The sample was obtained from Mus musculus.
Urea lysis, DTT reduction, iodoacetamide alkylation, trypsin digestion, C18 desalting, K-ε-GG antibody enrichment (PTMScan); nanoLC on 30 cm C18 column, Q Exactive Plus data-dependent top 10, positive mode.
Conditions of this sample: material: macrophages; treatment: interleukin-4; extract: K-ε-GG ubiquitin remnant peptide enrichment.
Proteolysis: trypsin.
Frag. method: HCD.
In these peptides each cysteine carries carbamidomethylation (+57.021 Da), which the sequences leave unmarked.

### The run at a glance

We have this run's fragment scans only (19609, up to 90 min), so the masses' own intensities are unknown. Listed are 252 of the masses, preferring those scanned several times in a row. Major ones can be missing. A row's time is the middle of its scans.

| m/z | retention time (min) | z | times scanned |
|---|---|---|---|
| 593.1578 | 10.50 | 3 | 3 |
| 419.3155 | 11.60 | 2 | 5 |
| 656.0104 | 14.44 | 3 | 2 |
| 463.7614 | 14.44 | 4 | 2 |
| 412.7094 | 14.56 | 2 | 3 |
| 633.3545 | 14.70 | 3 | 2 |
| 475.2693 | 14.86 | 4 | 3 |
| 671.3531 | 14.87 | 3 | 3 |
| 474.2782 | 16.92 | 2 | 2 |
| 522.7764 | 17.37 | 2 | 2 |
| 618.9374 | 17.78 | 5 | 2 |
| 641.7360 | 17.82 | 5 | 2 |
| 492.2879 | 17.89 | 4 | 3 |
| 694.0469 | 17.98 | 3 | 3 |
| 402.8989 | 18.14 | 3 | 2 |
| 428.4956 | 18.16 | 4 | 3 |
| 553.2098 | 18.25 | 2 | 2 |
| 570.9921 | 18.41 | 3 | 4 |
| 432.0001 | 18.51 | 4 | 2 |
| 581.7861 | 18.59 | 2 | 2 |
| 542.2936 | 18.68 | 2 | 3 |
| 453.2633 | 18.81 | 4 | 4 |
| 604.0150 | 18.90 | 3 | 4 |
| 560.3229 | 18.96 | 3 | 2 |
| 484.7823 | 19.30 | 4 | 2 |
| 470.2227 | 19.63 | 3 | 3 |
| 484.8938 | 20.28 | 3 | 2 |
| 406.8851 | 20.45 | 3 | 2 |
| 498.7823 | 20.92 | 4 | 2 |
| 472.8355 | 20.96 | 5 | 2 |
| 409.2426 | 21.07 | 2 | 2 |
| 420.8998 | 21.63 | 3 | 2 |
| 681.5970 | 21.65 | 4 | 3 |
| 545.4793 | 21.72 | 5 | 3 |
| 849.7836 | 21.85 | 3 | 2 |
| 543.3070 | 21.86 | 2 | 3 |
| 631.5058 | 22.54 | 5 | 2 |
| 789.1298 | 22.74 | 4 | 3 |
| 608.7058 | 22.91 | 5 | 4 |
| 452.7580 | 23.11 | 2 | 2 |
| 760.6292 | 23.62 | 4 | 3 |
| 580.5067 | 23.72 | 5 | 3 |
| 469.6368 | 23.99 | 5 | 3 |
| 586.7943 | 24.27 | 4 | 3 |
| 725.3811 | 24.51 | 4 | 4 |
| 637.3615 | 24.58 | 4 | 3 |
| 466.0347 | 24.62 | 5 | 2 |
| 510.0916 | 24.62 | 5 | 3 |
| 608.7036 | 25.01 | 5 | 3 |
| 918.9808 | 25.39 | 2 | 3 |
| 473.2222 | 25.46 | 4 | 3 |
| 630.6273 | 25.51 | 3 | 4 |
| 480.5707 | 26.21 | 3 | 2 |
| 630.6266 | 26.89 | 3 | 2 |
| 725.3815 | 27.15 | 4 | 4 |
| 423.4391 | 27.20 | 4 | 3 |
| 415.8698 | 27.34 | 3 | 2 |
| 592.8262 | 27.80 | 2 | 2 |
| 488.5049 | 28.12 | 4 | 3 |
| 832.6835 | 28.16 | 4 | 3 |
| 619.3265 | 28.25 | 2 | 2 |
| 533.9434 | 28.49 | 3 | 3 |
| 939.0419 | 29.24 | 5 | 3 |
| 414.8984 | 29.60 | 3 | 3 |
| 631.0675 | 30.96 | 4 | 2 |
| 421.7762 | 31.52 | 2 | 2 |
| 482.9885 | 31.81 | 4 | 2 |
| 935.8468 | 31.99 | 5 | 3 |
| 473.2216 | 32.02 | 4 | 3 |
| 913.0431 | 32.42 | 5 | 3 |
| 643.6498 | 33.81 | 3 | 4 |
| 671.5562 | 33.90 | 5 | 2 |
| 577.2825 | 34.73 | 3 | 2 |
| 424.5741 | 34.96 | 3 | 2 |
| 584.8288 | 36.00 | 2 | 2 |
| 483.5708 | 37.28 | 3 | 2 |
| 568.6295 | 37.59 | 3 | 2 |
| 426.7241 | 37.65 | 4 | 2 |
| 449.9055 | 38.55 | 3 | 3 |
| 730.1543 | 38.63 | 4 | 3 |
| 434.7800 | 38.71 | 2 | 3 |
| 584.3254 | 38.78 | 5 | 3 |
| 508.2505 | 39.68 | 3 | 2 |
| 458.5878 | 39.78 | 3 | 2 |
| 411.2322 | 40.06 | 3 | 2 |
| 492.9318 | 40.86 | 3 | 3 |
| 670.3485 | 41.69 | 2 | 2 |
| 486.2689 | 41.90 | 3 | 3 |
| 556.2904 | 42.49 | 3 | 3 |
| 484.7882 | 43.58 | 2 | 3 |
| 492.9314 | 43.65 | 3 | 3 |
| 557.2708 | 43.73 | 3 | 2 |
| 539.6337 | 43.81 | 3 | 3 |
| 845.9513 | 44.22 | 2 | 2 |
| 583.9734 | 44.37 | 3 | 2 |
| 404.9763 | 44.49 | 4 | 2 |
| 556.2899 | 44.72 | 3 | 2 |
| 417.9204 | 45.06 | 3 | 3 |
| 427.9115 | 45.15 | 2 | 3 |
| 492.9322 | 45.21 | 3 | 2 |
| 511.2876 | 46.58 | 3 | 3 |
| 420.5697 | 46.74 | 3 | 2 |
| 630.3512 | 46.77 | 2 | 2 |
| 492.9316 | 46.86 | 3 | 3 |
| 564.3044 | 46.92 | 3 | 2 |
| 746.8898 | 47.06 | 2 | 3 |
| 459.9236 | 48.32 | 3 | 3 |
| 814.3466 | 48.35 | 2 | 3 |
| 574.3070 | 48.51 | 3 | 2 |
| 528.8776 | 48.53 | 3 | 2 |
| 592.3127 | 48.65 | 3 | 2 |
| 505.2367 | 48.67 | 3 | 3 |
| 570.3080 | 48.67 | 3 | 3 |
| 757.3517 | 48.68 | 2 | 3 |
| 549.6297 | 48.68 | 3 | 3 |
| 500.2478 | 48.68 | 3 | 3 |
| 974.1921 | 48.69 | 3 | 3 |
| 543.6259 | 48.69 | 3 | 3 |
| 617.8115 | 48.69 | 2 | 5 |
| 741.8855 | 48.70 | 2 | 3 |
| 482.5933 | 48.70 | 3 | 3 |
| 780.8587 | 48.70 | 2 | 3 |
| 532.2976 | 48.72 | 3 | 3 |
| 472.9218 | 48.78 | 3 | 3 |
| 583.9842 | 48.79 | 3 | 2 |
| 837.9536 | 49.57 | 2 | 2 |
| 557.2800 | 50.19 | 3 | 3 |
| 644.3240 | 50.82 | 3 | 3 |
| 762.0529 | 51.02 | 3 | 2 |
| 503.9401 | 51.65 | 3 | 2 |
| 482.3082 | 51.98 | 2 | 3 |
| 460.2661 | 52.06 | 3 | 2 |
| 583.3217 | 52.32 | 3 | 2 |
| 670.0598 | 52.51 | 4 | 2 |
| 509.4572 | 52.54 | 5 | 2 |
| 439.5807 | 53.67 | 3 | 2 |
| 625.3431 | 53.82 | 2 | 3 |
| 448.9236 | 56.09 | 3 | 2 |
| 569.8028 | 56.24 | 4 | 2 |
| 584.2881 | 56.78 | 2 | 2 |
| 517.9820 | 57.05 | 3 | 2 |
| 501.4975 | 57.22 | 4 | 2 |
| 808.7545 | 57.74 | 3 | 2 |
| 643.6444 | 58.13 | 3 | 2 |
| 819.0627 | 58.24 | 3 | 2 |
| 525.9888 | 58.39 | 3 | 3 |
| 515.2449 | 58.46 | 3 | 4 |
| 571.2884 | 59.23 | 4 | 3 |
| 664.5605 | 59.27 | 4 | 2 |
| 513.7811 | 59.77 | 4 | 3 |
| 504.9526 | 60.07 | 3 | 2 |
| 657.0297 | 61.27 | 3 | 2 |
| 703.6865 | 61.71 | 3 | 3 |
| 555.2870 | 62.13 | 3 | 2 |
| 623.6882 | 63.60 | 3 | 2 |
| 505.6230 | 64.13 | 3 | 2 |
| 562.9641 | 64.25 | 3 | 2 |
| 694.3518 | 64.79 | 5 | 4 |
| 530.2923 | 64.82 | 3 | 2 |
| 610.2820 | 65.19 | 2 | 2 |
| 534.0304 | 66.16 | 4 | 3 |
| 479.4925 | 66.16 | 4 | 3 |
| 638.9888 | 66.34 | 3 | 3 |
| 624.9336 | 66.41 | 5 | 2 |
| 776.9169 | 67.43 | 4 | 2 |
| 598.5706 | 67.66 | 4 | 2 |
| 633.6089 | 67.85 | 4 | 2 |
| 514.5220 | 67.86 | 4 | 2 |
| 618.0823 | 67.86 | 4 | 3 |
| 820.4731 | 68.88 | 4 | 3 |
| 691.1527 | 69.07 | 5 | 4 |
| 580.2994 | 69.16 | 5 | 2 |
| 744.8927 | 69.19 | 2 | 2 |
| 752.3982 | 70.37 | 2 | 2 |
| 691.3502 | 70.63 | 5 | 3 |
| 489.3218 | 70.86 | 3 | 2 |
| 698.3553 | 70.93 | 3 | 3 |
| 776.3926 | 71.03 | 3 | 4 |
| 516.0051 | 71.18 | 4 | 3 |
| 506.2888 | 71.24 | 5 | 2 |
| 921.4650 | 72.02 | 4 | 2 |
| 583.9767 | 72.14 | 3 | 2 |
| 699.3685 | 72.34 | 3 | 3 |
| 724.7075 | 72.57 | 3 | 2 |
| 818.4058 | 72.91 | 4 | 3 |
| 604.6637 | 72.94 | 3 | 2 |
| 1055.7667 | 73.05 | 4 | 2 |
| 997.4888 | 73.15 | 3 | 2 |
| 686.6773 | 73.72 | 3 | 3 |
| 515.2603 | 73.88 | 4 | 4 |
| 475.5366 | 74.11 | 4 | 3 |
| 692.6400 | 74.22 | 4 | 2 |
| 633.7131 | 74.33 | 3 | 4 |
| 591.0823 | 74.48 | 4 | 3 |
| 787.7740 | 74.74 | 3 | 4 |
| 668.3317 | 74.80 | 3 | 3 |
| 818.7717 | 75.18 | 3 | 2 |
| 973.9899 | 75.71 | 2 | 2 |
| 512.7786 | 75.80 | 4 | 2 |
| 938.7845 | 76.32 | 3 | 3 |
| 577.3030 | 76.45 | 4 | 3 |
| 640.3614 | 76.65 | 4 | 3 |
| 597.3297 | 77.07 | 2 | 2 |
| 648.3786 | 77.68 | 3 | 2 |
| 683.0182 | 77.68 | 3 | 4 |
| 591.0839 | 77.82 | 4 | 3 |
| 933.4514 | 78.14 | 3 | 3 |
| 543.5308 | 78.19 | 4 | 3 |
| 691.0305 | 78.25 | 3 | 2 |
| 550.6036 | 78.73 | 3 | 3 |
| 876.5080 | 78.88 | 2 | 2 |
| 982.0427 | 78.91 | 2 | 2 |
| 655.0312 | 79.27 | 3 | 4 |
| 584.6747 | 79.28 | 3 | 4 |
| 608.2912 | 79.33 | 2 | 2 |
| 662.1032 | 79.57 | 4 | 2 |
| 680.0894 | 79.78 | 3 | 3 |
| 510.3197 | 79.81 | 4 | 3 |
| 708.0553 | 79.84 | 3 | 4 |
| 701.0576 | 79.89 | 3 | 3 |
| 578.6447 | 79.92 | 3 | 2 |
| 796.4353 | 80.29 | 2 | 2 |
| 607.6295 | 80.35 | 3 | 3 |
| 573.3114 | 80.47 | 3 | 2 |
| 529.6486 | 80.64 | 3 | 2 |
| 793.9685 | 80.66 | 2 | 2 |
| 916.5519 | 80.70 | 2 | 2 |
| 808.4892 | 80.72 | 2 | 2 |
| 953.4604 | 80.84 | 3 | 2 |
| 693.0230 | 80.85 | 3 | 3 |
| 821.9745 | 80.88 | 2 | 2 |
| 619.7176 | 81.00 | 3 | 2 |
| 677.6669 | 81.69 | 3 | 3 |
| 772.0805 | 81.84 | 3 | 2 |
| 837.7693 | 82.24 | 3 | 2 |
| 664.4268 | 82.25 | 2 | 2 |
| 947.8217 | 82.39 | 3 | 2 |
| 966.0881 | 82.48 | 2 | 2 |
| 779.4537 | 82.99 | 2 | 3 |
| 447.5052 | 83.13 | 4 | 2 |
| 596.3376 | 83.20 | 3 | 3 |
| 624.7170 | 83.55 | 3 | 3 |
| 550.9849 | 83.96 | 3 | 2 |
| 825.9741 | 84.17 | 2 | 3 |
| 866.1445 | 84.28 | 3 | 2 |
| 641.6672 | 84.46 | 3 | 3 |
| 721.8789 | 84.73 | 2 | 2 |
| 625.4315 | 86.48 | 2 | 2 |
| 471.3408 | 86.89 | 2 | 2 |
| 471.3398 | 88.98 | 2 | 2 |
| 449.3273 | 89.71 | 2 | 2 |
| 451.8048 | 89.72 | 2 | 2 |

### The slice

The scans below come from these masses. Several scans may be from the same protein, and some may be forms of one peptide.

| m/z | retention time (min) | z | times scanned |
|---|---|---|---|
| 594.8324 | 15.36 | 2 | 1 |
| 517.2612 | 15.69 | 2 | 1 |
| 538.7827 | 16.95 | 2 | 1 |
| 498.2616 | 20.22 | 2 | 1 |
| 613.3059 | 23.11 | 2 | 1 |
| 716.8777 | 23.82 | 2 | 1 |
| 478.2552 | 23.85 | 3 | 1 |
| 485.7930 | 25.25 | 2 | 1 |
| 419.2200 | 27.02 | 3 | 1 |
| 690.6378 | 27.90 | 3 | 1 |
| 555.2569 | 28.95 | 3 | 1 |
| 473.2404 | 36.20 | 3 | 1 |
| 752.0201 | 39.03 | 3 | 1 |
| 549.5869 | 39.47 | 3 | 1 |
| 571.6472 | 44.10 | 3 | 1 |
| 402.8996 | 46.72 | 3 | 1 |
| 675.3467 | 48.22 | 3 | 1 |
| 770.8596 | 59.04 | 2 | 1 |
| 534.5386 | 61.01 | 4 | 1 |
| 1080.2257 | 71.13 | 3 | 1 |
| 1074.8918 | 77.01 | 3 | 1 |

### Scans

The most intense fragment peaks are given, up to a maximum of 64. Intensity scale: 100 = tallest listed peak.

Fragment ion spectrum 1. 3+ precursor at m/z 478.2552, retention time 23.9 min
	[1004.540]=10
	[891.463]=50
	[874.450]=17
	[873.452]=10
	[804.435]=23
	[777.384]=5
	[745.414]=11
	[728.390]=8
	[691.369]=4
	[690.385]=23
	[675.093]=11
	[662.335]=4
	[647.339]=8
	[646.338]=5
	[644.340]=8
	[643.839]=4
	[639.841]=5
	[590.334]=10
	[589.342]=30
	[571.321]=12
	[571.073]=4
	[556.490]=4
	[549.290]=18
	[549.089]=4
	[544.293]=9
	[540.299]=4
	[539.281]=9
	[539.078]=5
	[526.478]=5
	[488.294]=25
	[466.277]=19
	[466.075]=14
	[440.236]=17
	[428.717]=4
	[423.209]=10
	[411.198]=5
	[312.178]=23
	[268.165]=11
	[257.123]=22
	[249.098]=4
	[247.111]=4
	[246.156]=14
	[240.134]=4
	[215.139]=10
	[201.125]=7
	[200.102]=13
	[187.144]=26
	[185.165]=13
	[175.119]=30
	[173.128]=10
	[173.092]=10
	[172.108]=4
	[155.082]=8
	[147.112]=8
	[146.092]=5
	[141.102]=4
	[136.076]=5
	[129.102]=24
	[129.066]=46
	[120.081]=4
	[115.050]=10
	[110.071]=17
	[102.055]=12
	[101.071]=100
Marked peaks: 101.071 a(2) | 129.066 b(2) | 155.082 internal AT-H2O | 172.108 internal AQ-CO | 173.092 internal AT | 175.119 y(1) | 187.144 internal TL-CO | 200.102 internal AQ | 215.139 internal TL | 246.156 y(2) | 257.123 b(3) | 411.198 b(5)-H2O | 488.294 y(3) | 544.293 y(9)-H2O++ | 589.342 y(4) | 643.839 y(11)-H2O++ | 644.340 y(11)-NH3++ | 690.385 y(5) | 804.435 y(6) | 873.452 y(7)-H2O | 891.463 y(7) | 1004.540 y(8)
Top hit: GAQATLSNTTK(+114.04)AR [99%]
Protein: Protein flightless-1 homolog (Flii, Q9JJ28)

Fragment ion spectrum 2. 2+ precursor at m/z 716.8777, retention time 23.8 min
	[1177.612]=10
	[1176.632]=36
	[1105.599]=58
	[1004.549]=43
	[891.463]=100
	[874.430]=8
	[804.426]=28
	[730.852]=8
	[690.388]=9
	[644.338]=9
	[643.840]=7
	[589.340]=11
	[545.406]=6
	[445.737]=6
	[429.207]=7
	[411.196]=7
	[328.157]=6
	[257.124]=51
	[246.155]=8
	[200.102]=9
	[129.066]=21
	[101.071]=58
Same neutral mass as scan 1, at another charge and at about the same time. Shared peaks include scan 1's b(2), b(3), y(2), y(4), y(5), y(6), y(7) and y(8).
Marked peaks: 101.071 a(2) | 129.066 b(2) | 200.102 internal AQ | 246.155 y(2) | 257.124 b(3) | 328.157 b(4) | 411.196 b(5)-H2O | 429.207 b(5) | 589.340 y(4) | 643.840 y(11)-H2O++ | 644.338 y(11)-NH3++ | 690.388 y(5) | 804.426 y(6) | 874.430 y(7)-NH3 | 891.463 y(7) | 1004.549 y(8) | 1105.599 y(9) | 1176.632 y(10)
Top hit: GAQATLSNTTK(+114.04)AR [99%]
Protein: Protein flightless-1 homolog (Flii, Q9JJ28)

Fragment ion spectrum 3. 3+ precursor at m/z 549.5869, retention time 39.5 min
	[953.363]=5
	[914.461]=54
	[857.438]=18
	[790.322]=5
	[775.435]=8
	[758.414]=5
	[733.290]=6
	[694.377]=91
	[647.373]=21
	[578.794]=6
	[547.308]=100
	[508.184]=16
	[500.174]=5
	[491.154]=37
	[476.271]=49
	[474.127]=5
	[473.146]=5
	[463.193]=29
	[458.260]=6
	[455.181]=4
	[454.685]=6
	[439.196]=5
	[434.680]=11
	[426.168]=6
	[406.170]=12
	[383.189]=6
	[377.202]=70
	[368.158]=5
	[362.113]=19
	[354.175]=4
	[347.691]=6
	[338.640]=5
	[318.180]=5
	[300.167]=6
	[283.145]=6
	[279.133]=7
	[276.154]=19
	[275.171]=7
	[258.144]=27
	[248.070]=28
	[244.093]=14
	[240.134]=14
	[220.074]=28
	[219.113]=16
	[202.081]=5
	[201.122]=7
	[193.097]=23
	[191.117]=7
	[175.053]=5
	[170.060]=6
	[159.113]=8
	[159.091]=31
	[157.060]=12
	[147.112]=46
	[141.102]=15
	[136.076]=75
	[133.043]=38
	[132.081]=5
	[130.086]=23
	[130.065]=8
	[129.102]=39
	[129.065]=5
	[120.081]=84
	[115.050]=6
Marked peaks: 120.081 Imm-F | 129.102 y(1)-H2O | 130.086 y(1)-NH3 | 133.043 a(1) | 136.076 Imm-Y | 147.112 y(1) | 191.117 internal FA-CO | 201.122 internal VT | 202.081 internal SN | 219.113 internal FA | 220.074 a(2) | 244.093 internal NE | 248.070 b(2) | 258.144 y(2)-H2O | 276.154 y(2) | 300.167 internal K(+114.04)G | 318.180 internal FAV | 347.691 y(6)++ | 362.113 b(3) | 368.158 internal GYF | 377.202 y(3) | 439.196 internal GYFA | 458.260 y(4)-H2O | 473.146 b(4)-H2O | 474.127 b(4)-NH3 | 476.271 y(4) | 491.154 b(4) | 547.308 y(5) | 694.377 y(6) | 733.290 b(5) | 790.322 b(6) | 857.438 y(7) | 914.461 y(8)
Top hit: CSNEK(+114.04)GYFAVTEK [99%]
Protein: Protein flightless-1 homolog (Flii, Q9JJ28)

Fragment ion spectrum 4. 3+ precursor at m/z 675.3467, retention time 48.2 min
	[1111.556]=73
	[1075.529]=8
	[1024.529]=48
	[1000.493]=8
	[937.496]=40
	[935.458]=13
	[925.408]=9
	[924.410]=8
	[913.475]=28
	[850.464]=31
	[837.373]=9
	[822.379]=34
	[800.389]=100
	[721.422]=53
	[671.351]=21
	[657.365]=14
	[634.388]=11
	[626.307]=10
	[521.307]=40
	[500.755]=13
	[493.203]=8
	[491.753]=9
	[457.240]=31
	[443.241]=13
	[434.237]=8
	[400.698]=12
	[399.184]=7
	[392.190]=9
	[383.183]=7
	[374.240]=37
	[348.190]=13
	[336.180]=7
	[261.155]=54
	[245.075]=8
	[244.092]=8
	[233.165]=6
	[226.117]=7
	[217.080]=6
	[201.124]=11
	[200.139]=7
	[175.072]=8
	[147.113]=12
Marked peaks: 147.113 y(1) | 175.072 internal SS | 201.124 internal LS | 217.080 internal SE | 244.092 internal QD | 245.075 internal DE | 261.155 y(2) | 336.180 b(5)++ | 348.190 internal SLF | 374.240 y(3) | 392.190 b(6)-NH3++ | 400.698 b(6)++ | 457.240 b(7)++ | 491.753 b(8)-H2O++ | 500.755 b(8)++ | 521.307 y(4) | 634.388 y(5) | 671.351 b(5) | 721.422 y(6) | 800.389 b(6) | 850.464 y(7) | 913.475 b(7) | 937.496 y(8) | 1000.493 b(8) | 1024.529 y(9) | 1111.556 y(10)
Top hit: KK(+114.04)GQDELSSSESLFINK [65%]; K(+114.04)KGQDELSSSESLFINK [35%]
Localization is not certain.
Protein: Myeloid cell nuclear differentiation antigen-like protein (Mndal, D0QMC3) (or a close relative)

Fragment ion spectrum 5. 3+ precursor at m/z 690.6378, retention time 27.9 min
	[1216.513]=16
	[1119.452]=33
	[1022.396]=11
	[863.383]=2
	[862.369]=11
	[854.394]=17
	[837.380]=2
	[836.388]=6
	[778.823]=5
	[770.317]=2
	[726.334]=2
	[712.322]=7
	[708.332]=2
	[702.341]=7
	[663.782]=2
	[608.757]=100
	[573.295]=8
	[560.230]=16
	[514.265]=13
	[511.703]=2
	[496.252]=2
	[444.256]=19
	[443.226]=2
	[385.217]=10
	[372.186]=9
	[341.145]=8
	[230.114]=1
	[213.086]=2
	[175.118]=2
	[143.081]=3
Marked peaks: 143.081 b(2) | 175.118 y(1) | 213.086 internal PD | 341.145 internal PDQ | 372.186 internal K(+114.04)E | 385.217 b(3) | 443.226 internal AK(+114.04)E | 444.256 y(4) | 496.252 b(4)-H2O | 511.703 y(8)++ | 514.265 b(4) | 560.230 y(9)++ | 573.295 y(5) | 608.757 y(10)++ | 663.782 y(11)-H2O++ | 702.341 y(6) | 708.332 b(6)-H2O | 726.334 b(6) | 770.317 y(13)-NH3++ | 778.823 y(13)++ | 836.388 b(7)-H2O | 837.380 b(7)-NH3 | 854.394 b(7) | 862.369 y(7) | 1022.396 y(8) | 1119.452 y(9) | 1216.513 y(10)
Top hit: AAK(+114.04)EPDQPPCCEEPTAR [99%]
Protein: Myeloid cell nuclear differentiation antigen-like protein (Mndal, D0QMC3) (or a close relative)

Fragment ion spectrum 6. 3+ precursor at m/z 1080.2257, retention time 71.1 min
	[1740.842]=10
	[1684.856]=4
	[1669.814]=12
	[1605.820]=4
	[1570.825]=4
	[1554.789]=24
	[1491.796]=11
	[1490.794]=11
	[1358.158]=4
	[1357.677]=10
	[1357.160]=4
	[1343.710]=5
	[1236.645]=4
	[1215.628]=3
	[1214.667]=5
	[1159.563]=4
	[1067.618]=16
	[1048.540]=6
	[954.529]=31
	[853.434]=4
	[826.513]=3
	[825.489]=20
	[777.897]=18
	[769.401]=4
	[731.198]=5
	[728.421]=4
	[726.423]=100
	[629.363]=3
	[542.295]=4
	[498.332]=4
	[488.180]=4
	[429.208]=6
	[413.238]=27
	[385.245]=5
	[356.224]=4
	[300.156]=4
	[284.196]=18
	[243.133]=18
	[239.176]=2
Marked peaks: 243.133 internal LE | 284.196 b(3) | 385.245 a(4) | 413.238 b(4) | 429.208 internal K(+114.04)AD | 488.180 internal PDQM(+15.99) | 629.363 y(5) | 726.423 y(6) | 769.401 b(7) | 777.897 y(13)++ | 825.489 y(7) | 853.434 b(8)-NH3 | 954.529 y(8) | 1048.540 y(17)++ | 1067.618 y(9) | 1214.667 y(10) | 1357.160 y(23)++ | 1490.794 y(13)-CH4SO | 1491.796 y(13)-CH4SO iso1 | 1554.789 y(13) | 1605.820 y(14)-CH4SO | 1669.814 y(14) | 1684.856 b(15) | 1740.842 y(15)
Top hit: GILEINETSSVLK(+114.04)ADPDQM(+15.99)IEVPNNIIR [99%]
Protein: Myeloid cell nuclear differentiation antigen-like protein (Mndal, D0QMC3)

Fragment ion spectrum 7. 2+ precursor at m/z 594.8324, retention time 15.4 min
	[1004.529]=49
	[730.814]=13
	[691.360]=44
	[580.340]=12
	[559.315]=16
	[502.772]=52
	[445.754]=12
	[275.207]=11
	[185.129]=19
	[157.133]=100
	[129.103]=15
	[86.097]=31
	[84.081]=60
Marked peaks: 84.081 Imm-K-NH3 | 86.097 Imm-L/I | 129.103 y(1)-H2O | 157.133 a(2) | 185.129 b(2) | 275.207 y(2) | 502.772 y(8)++ | 559.315 y(9)++ | 691.360 y(6) | 1004.529 y(8)
Top hit: AIAK(+114.04)TEGEKK [90%]
Protein: Myeloid cell nuclear differentiation antigen-like protein (Mndal, D0QMC3)

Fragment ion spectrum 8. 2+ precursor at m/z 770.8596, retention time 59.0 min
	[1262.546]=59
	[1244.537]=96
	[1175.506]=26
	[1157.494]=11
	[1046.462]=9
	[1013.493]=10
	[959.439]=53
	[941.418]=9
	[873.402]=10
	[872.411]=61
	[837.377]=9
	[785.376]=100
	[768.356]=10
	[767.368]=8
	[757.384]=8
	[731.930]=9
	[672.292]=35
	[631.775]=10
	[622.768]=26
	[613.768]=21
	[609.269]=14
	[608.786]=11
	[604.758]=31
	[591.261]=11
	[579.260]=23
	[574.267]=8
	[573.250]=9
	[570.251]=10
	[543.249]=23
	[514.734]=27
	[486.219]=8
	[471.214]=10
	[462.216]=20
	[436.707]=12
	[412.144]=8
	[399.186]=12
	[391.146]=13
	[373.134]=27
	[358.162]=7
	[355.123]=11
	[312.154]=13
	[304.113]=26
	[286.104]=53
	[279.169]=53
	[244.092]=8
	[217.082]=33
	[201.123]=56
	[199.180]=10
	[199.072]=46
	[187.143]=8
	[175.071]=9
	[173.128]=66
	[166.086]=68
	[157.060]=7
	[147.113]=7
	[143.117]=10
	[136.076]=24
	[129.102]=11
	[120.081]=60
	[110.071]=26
Marked peaks: 120.081 Imm-F | 157.060 internal SS-H2O | 166.086 y(1) | 173.128 internal LS-CO | 175.071 internal SS | 199.072 internal SE-H2O | 201.123 internal LS | 217.082 internal SE | 244.092 internal QD | 279.169 y(2) | 286.104 internal SSE-H2O | 304.113 internal SSE | 355.123 internal QDE-H2O | 358.162 internal DEL | 373.134 internal QDE | 391.146 internal SSSE | 436.707 b(7)++ | 471.214 b(8)-H2O++ | 486.219 internal QDEL | 514.734 b(9)-H2O++ | 543.249 b(4) | 579.260 b(10)-H2O++ | 622.768 b(11)-H2O++ | 631.775 b(11)++ | 672.292 b(5) | 757.384 a(6) | 767.368 b(6)-H2O | 768.356 b(6)-NH3 | 785.376 b(6) | 872.411 b(7) | 959.439 b(8) | 1046.462 b(9) | 1157.494 b(10)-H2O | 1175.506 b(10) | 1244.537 b(11)-H2O | 1262.546 b(11)
Top hit: K(+114.04)GQDELSSSESLF [99%]
Protein: Myeloid cell nuclear differentiation antigen-like protein (Mndal, D0QMC3) (or a close relative)

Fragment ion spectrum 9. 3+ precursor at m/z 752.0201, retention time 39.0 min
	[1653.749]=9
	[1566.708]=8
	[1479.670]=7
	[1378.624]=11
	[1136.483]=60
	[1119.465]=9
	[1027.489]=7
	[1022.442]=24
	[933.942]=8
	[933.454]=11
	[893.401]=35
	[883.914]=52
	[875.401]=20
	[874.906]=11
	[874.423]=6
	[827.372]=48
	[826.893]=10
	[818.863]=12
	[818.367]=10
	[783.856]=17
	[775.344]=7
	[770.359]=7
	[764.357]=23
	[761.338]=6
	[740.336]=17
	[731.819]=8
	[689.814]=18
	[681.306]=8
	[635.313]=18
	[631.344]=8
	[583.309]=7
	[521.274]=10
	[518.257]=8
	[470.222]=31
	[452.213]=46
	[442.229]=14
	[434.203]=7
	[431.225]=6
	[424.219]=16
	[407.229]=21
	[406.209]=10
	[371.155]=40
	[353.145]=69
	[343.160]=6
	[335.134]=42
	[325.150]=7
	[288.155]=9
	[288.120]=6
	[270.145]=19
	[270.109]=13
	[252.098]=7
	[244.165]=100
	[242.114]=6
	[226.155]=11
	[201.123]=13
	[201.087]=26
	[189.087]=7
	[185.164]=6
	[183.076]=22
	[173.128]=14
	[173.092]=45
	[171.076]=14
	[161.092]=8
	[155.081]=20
Marked peaks: 161.092 internal ST-CO | 171.076 internal ST-H2O | 173.092 a(2) | 173.128 internal TV-CO | 183.076 b(2)-H2O | 189.087 internal ST | 201.087 b(2) | 201.123 internal TV | 226.155 y(2)-H2O | 244.165 y(2) | 270.109 b(3)-H2O | 270.145 internal STV-H2O | 288.120 b(3) | 288.155 internal STV | 371.155 b(4)-H2O | 407.229 y(3) | 431.225 internal STK(+114.04) | 470.222 b(5)-H2O | 518.257 internal SSTK(+114.04) | 521.274 y(4) | 583.309 b(6)-H2O | 635.313 y(5) | 681.306 y(10)-NH3++ | 689.814 y(10)++ | 731.819 y(11)-NH3++ | 740.336 y(11)++ | 764.357 y(6) | 775.344 y(12)-NH3++ | 783.856 y(12)++ | 818.367 y(13)-H2O++ | 818.863 y(13)-NH3++ | 827.372 y(13)++ | 874.906 y(14)-H2O++ | 875.401 y(14)-H2O++ iso1 | 883.914 y(14)++ | 893.401 y(7) | 933.454 y(15)++ | 1022.442 y(8) | 1027.489 y(17)++ | 1119.465 y(9)-NH3 | 1136.483 y(9) | 1378.624 y(10) | 1479.670 y(11) | 1566.708 y(12) | 1653.749 y(13)
Top hit: EASTVLSSTK(+114.04)NEEENNYPK [99%]
Protein: Myeloid cell nuclear differentiation antigen-like protein (Mndal, D0QMC3)

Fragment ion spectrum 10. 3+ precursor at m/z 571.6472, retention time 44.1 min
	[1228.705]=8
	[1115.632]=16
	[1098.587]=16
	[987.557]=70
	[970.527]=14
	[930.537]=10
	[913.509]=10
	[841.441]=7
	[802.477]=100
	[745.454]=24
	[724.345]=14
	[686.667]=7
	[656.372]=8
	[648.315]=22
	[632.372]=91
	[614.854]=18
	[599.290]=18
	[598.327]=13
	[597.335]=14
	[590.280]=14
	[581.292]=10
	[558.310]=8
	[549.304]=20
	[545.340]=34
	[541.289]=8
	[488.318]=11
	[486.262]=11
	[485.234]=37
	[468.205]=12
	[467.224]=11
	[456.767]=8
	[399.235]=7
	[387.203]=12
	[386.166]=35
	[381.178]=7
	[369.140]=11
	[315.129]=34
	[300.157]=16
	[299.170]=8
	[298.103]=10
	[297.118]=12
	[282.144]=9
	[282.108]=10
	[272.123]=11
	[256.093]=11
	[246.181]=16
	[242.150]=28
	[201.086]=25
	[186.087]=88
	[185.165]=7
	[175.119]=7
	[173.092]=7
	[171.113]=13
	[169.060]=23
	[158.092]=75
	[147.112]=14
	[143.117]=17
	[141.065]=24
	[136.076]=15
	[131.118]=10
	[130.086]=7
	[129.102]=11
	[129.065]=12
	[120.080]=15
Marked peaks: 129.102 y(1)-H2O | 130.086 y(1)-NH3 | 143.117 internal AV-CO | 147.112 y(1) | 158.092 a(2) | 169.060 b(2)-NH3 | 171.113 internal AV | 173.092 internal AE-CO | 186.087 b(2) | 201.086 internal AE | 242.150 internal LQ | 246.181 y(2) | 272.123 internal AEA | 282.144 internal EAV-H2O | 297.118 b(3)-H2O | 298.103 b(3)-NH3 | 299.170 internal LQG | 300.157 internal EAV | 315.129 b(3) | 369.140 b(4)-NH3 | 386.166 b(4) | 399.235 internal GK(+114.04)V | 456.767 y(8)-H2O++ | 467.224 b(5)-H2O | 468.205 b(5)-NH3 | 485.234 b(5) | 488.318 y(3) | 545.340 y(4) | 549.304 y(10)-H2O++ | 558.310 y(10)++ | 581.292 b(6)-NH3 | 614.854 y(11)++ | 632.372 y(5) | 745.454 y(6) | 802.477 y(7) | 913.509 y(8)-NH3 | 930.537 y(8) | 970.527 y(9)-NH3 | 987.557 y(9) | 1098.587 y(10)-NH3 | 1228.705 y(11)
Top hit: NAEAVLQGQGLSGK(+114.04)VK [99%]
Protein: Protein flightless-1 homolog (Flii, Q9JJ28)

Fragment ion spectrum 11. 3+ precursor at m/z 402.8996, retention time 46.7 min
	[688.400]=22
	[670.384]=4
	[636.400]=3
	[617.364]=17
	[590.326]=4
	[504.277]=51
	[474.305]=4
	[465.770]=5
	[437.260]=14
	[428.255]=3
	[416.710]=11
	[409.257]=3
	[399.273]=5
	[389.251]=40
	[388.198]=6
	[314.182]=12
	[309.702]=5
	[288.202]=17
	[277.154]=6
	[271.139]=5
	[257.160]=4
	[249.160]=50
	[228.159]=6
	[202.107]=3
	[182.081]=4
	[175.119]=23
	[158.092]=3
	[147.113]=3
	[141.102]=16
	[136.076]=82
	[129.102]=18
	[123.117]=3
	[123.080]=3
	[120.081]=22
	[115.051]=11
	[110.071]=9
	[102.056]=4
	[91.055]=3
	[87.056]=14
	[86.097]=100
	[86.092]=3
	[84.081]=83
Marked peaks: 86.097 Imm-L/I | 136.076 Imm-Y | 158.092 y(1)-NH3 | 175.119 y(1) | 249.160 a(2) | 277.154 b(2) | 288.202 y(2) | 314.182 internal K(+114.04)A | 389.251 y(3) | 465.770 y(7)++ | 504.277 y(4) | 590.326 b(4) | 617.364 y(5) | 670.384 y(6)-H2O | 688.400 y(6)
Top hit: YIK(+114.04)ALDTLR [98%]
Protein: DNA repair protein RAD50 (Rad50, P70388)

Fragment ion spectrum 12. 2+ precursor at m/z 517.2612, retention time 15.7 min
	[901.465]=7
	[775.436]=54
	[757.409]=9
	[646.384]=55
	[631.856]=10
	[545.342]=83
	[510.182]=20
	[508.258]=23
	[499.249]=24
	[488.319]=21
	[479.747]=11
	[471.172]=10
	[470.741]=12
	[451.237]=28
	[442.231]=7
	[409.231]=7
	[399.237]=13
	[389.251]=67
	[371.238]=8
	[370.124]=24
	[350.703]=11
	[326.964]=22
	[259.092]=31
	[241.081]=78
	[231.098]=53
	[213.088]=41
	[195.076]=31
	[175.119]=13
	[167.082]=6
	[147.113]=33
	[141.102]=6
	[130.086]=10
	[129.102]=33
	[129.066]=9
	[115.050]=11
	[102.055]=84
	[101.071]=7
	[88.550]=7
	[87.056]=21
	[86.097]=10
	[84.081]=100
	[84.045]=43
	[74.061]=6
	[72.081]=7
Marked peaks: 72.081 Imm-V | 74.061 Imm-T | 84.045 Imm-E-H2O | 84.081 Imm-K-NH3 | 102.055 a(1) | 129.102 y(1)-H2O | 130.086 y(1)-NH3 | 147.113 y(1) | 231.098 a(2) | 241.081 b(2)-H2O | 259.092 b(2) | 370.124 b(3)-H2O | 371.238 y(2)-H2O | 389.251 y(2) | 399.237 internal GVK(+114.04) | 471.172 b(4)-H2O | 488.319 y(3) | 508.258 precursor-H2O++ | 545.342 y(4) | 646.384 y(5) | 775.436 y(6)
Top hit: EEETGVK(+114.04)K [99%]
Protein: Myeloid cell nuclear differentiation antigen-like protein (Mndal, D0QMC3) (or a close relative)

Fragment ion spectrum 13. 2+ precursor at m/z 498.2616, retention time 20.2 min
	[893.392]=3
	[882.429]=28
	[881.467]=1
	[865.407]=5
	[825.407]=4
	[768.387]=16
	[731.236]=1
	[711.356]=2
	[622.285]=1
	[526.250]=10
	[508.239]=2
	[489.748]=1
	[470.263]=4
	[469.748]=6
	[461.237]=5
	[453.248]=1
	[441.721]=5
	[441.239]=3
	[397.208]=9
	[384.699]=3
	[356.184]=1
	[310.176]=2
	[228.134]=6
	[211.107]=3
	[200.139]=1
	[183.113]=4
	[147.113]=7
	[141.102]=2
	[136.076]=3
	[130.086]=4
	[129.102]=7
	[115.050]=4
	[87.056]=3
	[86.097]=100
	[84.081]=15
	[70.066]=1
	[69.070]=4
Marked peaks: 84.081 Imm-K-NH3 | 86.097 Imm-L/I | 87.056 Imm-N | 129.102 y(1)-H2O | 130.086 y(1)-NH3 | 136.076 Imm-Y | 147.113 y(1) | 200.139 a(2) | 211.107 b(2)-NH3 | 228.134 b(2) | 310.176 y(2) | 384.699 y(5)++ | 397.208 y(3) | 441.721 y(6)++ | 453.248 b(3)-NH3 | 489.748 precursor-NH3++ | 508.239 y(4)-H2O | 526.250 y(4) | 622.285 internal K(+114.04)ESY | 768.387 y(5) | 865.407 y(6)-NH3 | 882.429 y(6)
Top hit: INK(+114.04)ESYK [99%]
Protein: Myeloid cell nuclear differentiation antigen-like protein (Mndal, D0QMC3) (or a close relative)

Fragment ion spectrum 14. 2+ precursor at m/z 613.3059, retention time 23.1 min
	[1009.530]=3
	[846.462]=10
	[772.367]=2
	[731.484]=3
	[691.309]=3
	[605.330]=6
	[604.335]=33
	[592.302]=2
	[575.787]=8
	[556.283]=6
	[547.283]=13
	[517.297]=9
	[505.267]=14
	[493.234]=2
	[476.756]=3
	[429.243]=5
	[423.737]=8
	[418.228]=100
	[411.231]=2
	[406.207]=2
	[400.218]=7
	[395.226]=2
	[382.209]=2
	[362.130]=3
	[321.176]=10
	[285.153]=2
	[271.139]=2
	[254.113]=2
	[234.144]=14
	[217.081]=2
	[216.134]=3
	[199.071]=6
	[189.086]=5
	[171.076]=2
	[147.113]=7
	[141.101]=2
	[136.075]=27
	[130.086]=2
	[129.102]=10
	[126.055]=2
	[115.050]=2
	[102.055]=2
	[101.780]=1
Marked peaks: 102.055 a(1) | 129.102 y(1)-H2O | 130.086 y(1)-NH3 | 136.075 Imm-Y | 147.113 y(1) | 189.086 a(2) | 199.071 b(2)-H2O | 216.134 y(2)-H2O | 217.081 b(2) | 234.144 y(2) | 321.176 y(3) | 362.130 b(3)-H2O | 400.218 y(4)-H2O | 406.207 internal YK(+114.04) | 411.231 internal K(+114.04)SV-H2O | 418.228 y(4) | 423.737 y(7)++ | 429.243 internal K(+114.04)SV | 505.267 y(8)++ | 517.297 y(5) | 691.309 b(5)-H2O | 846.462 y(7) | 1009.530 y(8)
Top hit: ESYK(+114.04)SVPSSK [99%]
Protein: Myeloid cell nuclear differentiation antigen-like protein (Mndal, D0QMC3) (or a close relative)

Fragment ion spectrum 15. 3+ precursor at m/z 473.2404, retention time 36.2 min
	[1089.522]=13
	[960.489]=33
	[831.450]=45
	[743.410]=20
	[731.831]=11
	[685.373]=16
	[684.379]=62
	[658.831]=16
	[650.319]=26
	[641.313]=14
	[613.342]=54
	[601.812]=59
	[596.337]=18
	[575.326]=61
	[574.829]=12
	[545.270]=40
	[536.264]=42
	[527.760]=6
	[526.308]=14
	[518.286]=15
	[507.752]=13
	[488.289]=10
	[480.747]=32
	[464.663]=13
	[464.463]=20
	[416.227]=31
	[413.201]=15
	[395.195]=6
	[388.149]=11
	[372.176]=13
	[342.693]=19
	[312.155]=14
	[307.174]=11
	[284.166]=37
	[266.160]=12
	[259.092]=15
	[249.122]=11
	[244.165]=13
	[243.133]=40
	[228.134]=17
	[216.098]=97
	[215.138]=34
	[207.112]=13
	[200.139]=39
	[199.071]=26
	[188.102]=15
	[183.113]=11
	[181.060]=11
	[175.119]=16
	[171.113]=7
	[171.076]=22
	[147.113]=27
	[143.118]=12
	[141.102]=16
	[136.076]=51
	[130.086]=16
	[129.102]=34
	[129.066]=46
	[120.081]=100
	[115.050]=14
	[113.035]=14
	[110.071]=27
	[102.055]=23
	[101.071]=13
Marked peaks: 102.055 Imm-E | 110.071 Imm-H | 120.081 Imm-F | 129.102 y(1)-H2O | 130.086 y(1)-NH3 | 147.113 y(1) | 188.102 a(2) | 199.071 b(2)-NH3 | 200.139 internal NL-CO | 215.138 internal LE-CO | 216.098 b(2) | 228.134 internal NL | 243.133 internal LE | 259.092 internal EE | 266.160 y(2)-H2O | 307.174 y(4)++ | 312.155 b(3)-NH3 | 342.693 y(5)++ | 372.176 internal LEE | 416.227 y(6)++ | 480.747 y(7)++ | 526.308 y(3) | 536.264 y(8)-H2O++ | 545.270 y(8)++ | 601.812 y(9)++ | 613.342 y(4) | 650.319 y(10)-NH3++ | 658.831 y(10)++ | 684.379 y(5) | 831.450 y(6) | 960.489 y(7) | 1089.522 y(8)
Top hit: TNLEEFASK(+114.04)HK [99%]
Protein: Vacuolar-sorting protein SNF8 (Snf8, Q9CZ28)

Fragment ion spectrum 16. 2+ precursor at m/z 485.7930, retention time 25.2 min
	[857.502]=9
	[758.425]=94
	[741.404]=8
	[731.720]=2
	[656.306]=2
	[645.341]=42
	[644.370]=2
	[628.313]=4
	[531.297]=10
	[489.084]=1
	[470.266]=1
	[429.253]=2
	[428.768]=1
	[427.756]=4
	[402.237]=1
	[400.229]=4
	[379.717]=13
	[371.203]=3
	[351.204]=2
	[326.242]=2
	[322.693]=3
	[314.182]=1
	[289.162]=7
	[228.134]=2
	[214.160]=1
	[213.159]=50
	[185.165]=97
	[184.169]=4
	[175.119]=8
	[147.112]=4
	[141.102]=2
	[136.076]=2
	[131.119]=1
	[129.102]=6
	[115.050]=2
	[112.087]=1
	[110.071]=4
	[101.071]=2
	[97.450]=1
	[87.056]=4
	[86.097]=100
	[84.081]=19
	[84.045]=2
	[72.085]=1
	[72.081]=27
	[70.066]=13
Marked peaks: 72.081 Imm-V | 86.097 Imm-L/I | 87.056 Imm-N | 112.087 Imm-R-NH3 | 175.119 y(1) | 185.165 a(2) | 213.159 b(2) | 228.134 internal LN | 289.162 y(2) | 326.242 b(3) | 371.203 y(5)-NH3++ | 379.717 y(5)++ | 429.253 y(6)++ | 531.297 y(3) | 628.313 y(4)-NH3 | 645.341 y(4) | 741.404 y(5)-NH3 | 758.425 y(5) | 857.502 y(6)
Top hit: LVLNK(+114.04)NR [99%]
Protein: Protein flightless-1 homolog (Flii, Q9JJ28)

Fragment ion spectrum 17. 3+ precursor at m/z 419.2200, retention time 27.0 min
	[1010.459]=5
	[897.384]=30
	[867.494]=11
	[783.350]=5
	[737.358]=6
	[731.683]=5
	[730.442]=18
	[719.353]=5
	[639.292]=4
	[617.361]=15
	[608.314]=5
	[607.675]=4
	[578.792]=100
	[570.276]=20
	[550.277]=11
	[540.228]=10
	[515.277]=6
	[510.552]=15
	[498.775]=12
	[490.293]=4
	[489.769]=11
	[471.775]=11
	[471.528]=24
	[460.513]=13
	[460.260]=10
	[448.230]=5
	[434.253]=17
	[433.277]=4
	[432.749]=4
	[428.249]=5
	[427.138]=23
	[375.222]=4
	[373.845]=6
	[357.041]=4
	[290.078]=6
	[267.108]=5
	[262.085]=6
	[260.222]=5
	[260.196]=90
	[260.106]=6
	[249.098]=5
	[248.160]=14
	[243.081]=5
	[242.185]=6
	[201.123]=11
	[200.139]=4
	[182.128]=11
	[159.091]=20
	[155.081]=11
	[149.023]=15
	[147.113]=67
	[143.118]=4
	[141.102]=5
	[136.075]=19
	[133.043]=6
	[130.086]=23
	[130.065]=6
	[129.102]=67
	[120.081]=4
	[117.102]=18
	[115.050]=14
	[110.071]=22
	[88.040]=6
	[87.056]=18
Marked peaks: 88.040 Imm-D | 110.071 Imm-H | 129.102 y(1)-H2O | 130.086 y(1)-NH3 | 133.043 Imm-C(cam) | 147.113 y(1) | 242.185 y(2)-H2O | 249.098 internal EH-H2O | 260.106 b(2) | 260.196 y(2) | 262.085 internal CE-CO | 267.108 internal EH | 290.078 internal CE | 375.222 y(3) | 427.138 internal CEH | 434.253 y(6)++ | 489.769 y(7)-H2O++ | 498.775 y(7)++ | 570.276 y(8)-NH3++ | 578.792 y(8)++ | 608.314 internal HIK(+114.04)D | 617.361 y(4) | 639.292 b(5) | 730.442 y(5) | 867.494 y(6)
Top hit: VCEHIK(+114.04)DLK [99%]
Protein: Myeloid cell nuclear differentiation antigen-like protein (Mndal, D0QMC3) (or a close relative)

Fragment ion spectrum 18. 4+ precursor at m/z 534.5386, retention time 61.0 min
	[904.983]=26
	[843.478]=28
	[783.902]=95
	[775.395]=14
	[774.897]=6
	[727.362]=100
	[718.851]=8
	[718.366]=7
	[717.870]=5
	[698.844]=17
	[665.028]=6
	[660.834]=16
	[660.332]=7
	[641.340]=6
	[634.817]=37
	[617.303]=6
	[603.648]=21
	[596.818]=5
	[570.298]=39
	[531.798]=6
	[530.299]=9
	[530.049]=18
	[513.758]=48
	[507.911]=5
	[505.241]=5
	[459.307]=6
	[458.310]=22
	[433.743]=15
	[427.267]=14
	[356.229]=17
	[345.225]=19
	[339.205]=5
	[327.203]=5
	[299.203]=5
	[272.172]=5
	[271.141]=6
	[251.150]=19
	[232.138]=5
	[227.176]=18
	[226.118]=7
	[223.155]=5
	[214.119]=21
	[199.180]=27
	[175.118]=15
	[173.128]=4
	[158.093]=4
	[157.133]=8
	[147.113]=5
Marked peaks: 158.093 y(1)-NH3 | 175.118 y(1) | 214.119 b(3) | 223.155 internal LH-CO | 251.150 internal LH | 272.172 y(2) | 327.203 b(4) | 356.229 internal LK(+114.04) | 427.267 internal ALK(+114.04) | 433.743 y(7)++ | 505.241 y(8)-NH3++ | 513.758 y(8)++ | 570.298 y(9)++ | 603.648 y(14)+++ | 634.817 y(10)++ | 641.340 y(15)+++ | 665.028 y(16)+++ | 698.844 y(11)++ | 718.851 y(12)-NH3++ | 727.362 y(12)++ | 774.897 y(13)-H2O++ | 775.395 y(13)-NH3++ | 783.902 y(13)++ | 904.983 y(14)++
Top hit: AAALK(+114.04)LGQELCGMLHRPR [99%]
Protein: Protein flightless-1 homolog (Flii, Q9JJ28)

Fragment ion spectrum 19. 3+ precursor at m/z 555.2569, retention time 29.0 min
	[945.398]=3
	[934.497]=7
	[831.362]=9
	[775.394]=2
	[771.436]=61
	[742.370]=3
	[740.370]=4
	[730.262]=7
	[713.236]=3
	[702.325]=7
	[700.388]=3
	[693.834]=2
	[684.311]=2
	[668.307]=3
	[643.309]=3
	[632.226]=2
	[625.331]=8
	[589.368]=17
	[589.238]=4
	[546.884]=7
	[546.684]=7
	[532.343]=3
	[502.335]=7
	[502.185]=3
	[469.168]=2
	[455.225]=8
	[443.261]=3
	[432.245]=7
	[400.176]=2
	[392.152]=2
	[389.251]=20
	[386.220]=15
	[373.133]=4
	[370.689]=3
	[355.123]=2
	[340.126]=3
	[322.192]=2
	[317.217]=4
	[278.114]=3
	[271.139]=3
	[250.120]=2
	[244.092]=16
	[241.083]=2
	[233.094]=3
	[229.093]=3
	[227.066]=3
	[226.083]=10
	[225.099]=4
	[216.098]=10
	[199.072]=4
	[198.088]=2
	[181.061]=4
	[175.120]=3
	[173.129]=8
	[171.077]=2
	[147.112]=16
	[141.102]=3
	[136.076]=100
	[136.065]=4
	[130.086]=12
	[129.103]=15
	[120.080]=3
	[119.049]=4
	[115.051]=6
Marked peaks: 129.103 y(1)-H2O | 130.086 y(1)-NH3 | 136.076 Imm-Y | 147.112 y(1) | 216.098 a(2) | 226.083 b(2)-H2O | 227.066 b(2)-NH3 | 229.093 internal NN | 244.092 b(2) | 250.120 internal NY-CO | 278.114 internal NY | 317.217 y(3) | 355.123 b(3)-H2O | 373.133 b(3) | 386.220 y(6)++ | 392.152 internal NNY | 432.245 y(4) | 455.225 internal PK(+114.04)D | 625.331 internal PK(+114.04)DGI | 702.325 y(11)-NH3++ | 713.236 b(6)-NH3 | 730.262 b(6) | 771.436 y(6) | 934.497 y(7)
Top hit: NEEENNYPK(+114.04)DGIK [99%]
Protein: Myeloid cell nuclear differentiation antigen-like protein (Mndal, D0QMC3)

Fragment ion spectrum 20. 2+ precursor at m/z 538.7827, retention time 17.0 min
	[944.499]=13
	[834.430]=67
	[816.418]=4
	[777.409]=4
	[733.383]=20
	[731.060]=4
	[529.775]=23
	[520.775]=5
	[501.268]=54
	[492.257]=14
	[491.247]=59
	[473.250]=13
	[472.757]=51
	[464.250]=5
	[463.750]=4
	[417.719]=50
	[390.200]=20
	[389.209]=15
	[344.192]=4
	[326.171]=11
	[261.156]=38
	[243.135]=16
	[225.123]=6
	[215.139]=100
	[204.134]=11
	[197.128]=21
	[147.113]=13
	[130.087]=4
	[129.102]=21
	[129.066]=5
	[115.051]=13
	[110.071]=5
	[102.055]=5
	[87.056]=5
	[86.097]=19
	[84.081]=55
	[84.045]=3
Marked peaks: 84.045 Imm-E-H2O | 84.081 Imm-K-NH3 | 86.097 Imm-L/I | 87.056 internal GG-CO | 102.055 a(1) | 115.051 internal GG | 129.102 y(1)-H2O | 130.087 y(1)-NH3 | 147.113 y(1) | 204.134 y(2) | 215.139 a(2) | 225.123 b(2)-H2O | 243.135 b(2) | 261.156 y(3) | 326.171 b(3)-H2O | 344.192 b(5)++ | 390.200 y(4) | 417.719 y(7)++ | 491.247 y(5) | 529.775 precursor-H2O++ | 733.383 y(6) | 816.418 b(6) | 834.430 y(7)
Top hit: EITK(+114.04)TEGGK [99%]
Protein: Myeloid cell nuclear differentiation antigen-like protein (Mndal, D0QMC3)

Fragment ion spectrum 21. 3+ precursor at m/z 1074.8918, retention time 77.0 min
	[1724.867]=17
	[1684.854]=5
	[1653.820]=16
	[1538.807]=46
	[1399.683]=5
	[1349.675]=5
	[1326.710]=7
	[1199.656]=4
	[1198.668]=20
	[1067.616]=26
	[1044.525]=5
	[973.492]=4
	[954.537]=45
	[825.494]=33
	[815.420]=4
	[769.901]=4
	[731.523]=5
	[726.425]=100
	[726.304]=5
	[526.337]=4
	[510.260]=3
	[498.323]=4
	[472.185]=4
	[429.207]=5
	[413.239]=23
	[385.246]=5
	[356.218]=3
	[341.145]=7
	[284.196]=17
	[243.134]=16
Against scan 6, this peptide measures about 16.00 Da lighter. Recurring here: that scan's b(3), b(4), b(15), y(6), y(7), y(8) and y(9). Shifted by that mass, divided by the ion's charge: that scan's y(10) to 1198.668, y(13) to 1538.807, y(13)++ to 769.901, y(14) to 1653.820, y(15) to 1724.867.
Marked peaks: 243.134 internal LE | 284.196 b(3) | 341.145 internal PDQ | 356.218 internal ILE | 385.246 a(4) | 413.239 b(4) | 429.207 internal K(+114.04)AD | 472.185 internal PDQM | 526.337 internal VLK(+114.04)A | 726.425 y(6) | 769.901 y(13)++ | 825.494 y(7) | 954.537 y(8) | 1044.525 b(10) | 1067.616 y(9) | 1198.668 y(10) | 1326.710 y(11) | 1538.807 y(13) | 1653.820 y(14) | 1684.854 b(15) | 1724.867 y(15)
Top hit: GILEINETSSVLK(+114.04)ADPDQMIEVPNNIIR [90%]
Protein: Myeloid cell nuclear differentiation antigen-like protein (Mndal, D0QMC3)

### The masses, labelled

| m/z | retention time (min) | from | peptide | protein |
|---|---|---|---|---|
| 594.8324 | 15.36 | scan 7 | AIAK(+114.04)TEGEKK | Mndal |
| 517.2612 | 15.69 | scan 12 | EEETGVK(+114.04)K | Mndal (or a close relative) |
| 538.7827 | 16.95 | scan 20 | EITK(+114.04)TEGGK | Mndal |
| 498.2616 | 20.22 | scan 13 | INK(+114.04)ESYK | Mndal (or a close relative) |
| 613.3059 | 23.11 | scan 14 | ESYK(+114.04)SVPSSK | Mndal (or a close relative) |
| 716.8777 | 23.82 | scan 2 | GAQATLSNTTK(+114.04)AR | Flii |
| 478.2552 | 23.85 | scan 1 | GAQATLSNTTK(+114.04)AR | Flii |
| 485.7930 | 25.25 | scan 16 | LVLNK(+114.04)NR | Flii |
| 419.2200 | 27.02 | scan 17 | VCEHIK(+114.04)DLK | Mndal (or a close relative) |
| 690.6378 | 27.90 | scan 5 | AAK(+114.04)EPDQPPCCEEPTAR | Mndal (or a close relative) |
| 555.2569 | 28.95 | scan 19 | NEEENNYPK(+114.04)DGIK | Mndal |
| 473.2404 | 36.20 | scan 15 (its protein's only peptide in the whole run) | TNLEEFASK(+114.04)HK | Snf8 (rests on one peptide) |
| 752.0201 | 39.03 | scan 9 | EASTVLSSTK(+114.04)NEEENNYPK | Mndal |
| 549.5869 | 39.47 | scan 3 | CSNEK(+114.04)GYFAVTEK | Flii |
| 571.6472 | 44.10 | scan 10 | NAEAVLQGQGLSGK(+114.04)VK | Flii |
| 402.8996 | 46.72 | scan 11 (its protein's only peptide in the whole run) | YIK(+114.04)ALDTLR | Rad50 (rests on one peptide) |
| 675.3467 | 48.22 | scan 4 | KK(+114.04)GQDELSSSESLFINK (site uncertain) | Mndal (or a close relative) |
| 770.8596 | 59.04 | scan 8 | K(+114.04)GQDELSSSESLF | Mndal (or a close relative) |
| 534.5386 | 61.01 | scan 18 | AAALK(+114.04)LGQELCGMLHRPR | Flii |
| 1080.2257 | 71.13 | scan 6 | GILEINETSSVLK(+114.04)ADPDQM(+15.99)IEVPNNIIR | Mndal |
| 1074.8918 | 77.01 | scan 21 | GILEINETSSVLK(+114.04)ADPDQMIEVPNNIIR | Mndal |

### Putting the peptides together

- Scans 1, 2, 3, 10, 16 and 18: 5 peptides of Protein flightless-1 homolog (Flii, Q9JJ28). These scans cover residues 345-351, 661-673, 798-815, 849-864 and 1171-1183 of its 1271 residues.
- Scans 4, 5, 6, 7, 8, 9, 12, 13, 14, 17, 19, 20 and 21: 12 peptides of Myeloid cell nuclear differentiation antigen-like protein (Mndal, D0QMC3). These scans cover residues 67-75, 102-128, 133-142, 189-197, 247-254, 257-273, 379-406 and 508-530 of its 538 residues. 7 of the peptides could also come from a close relative.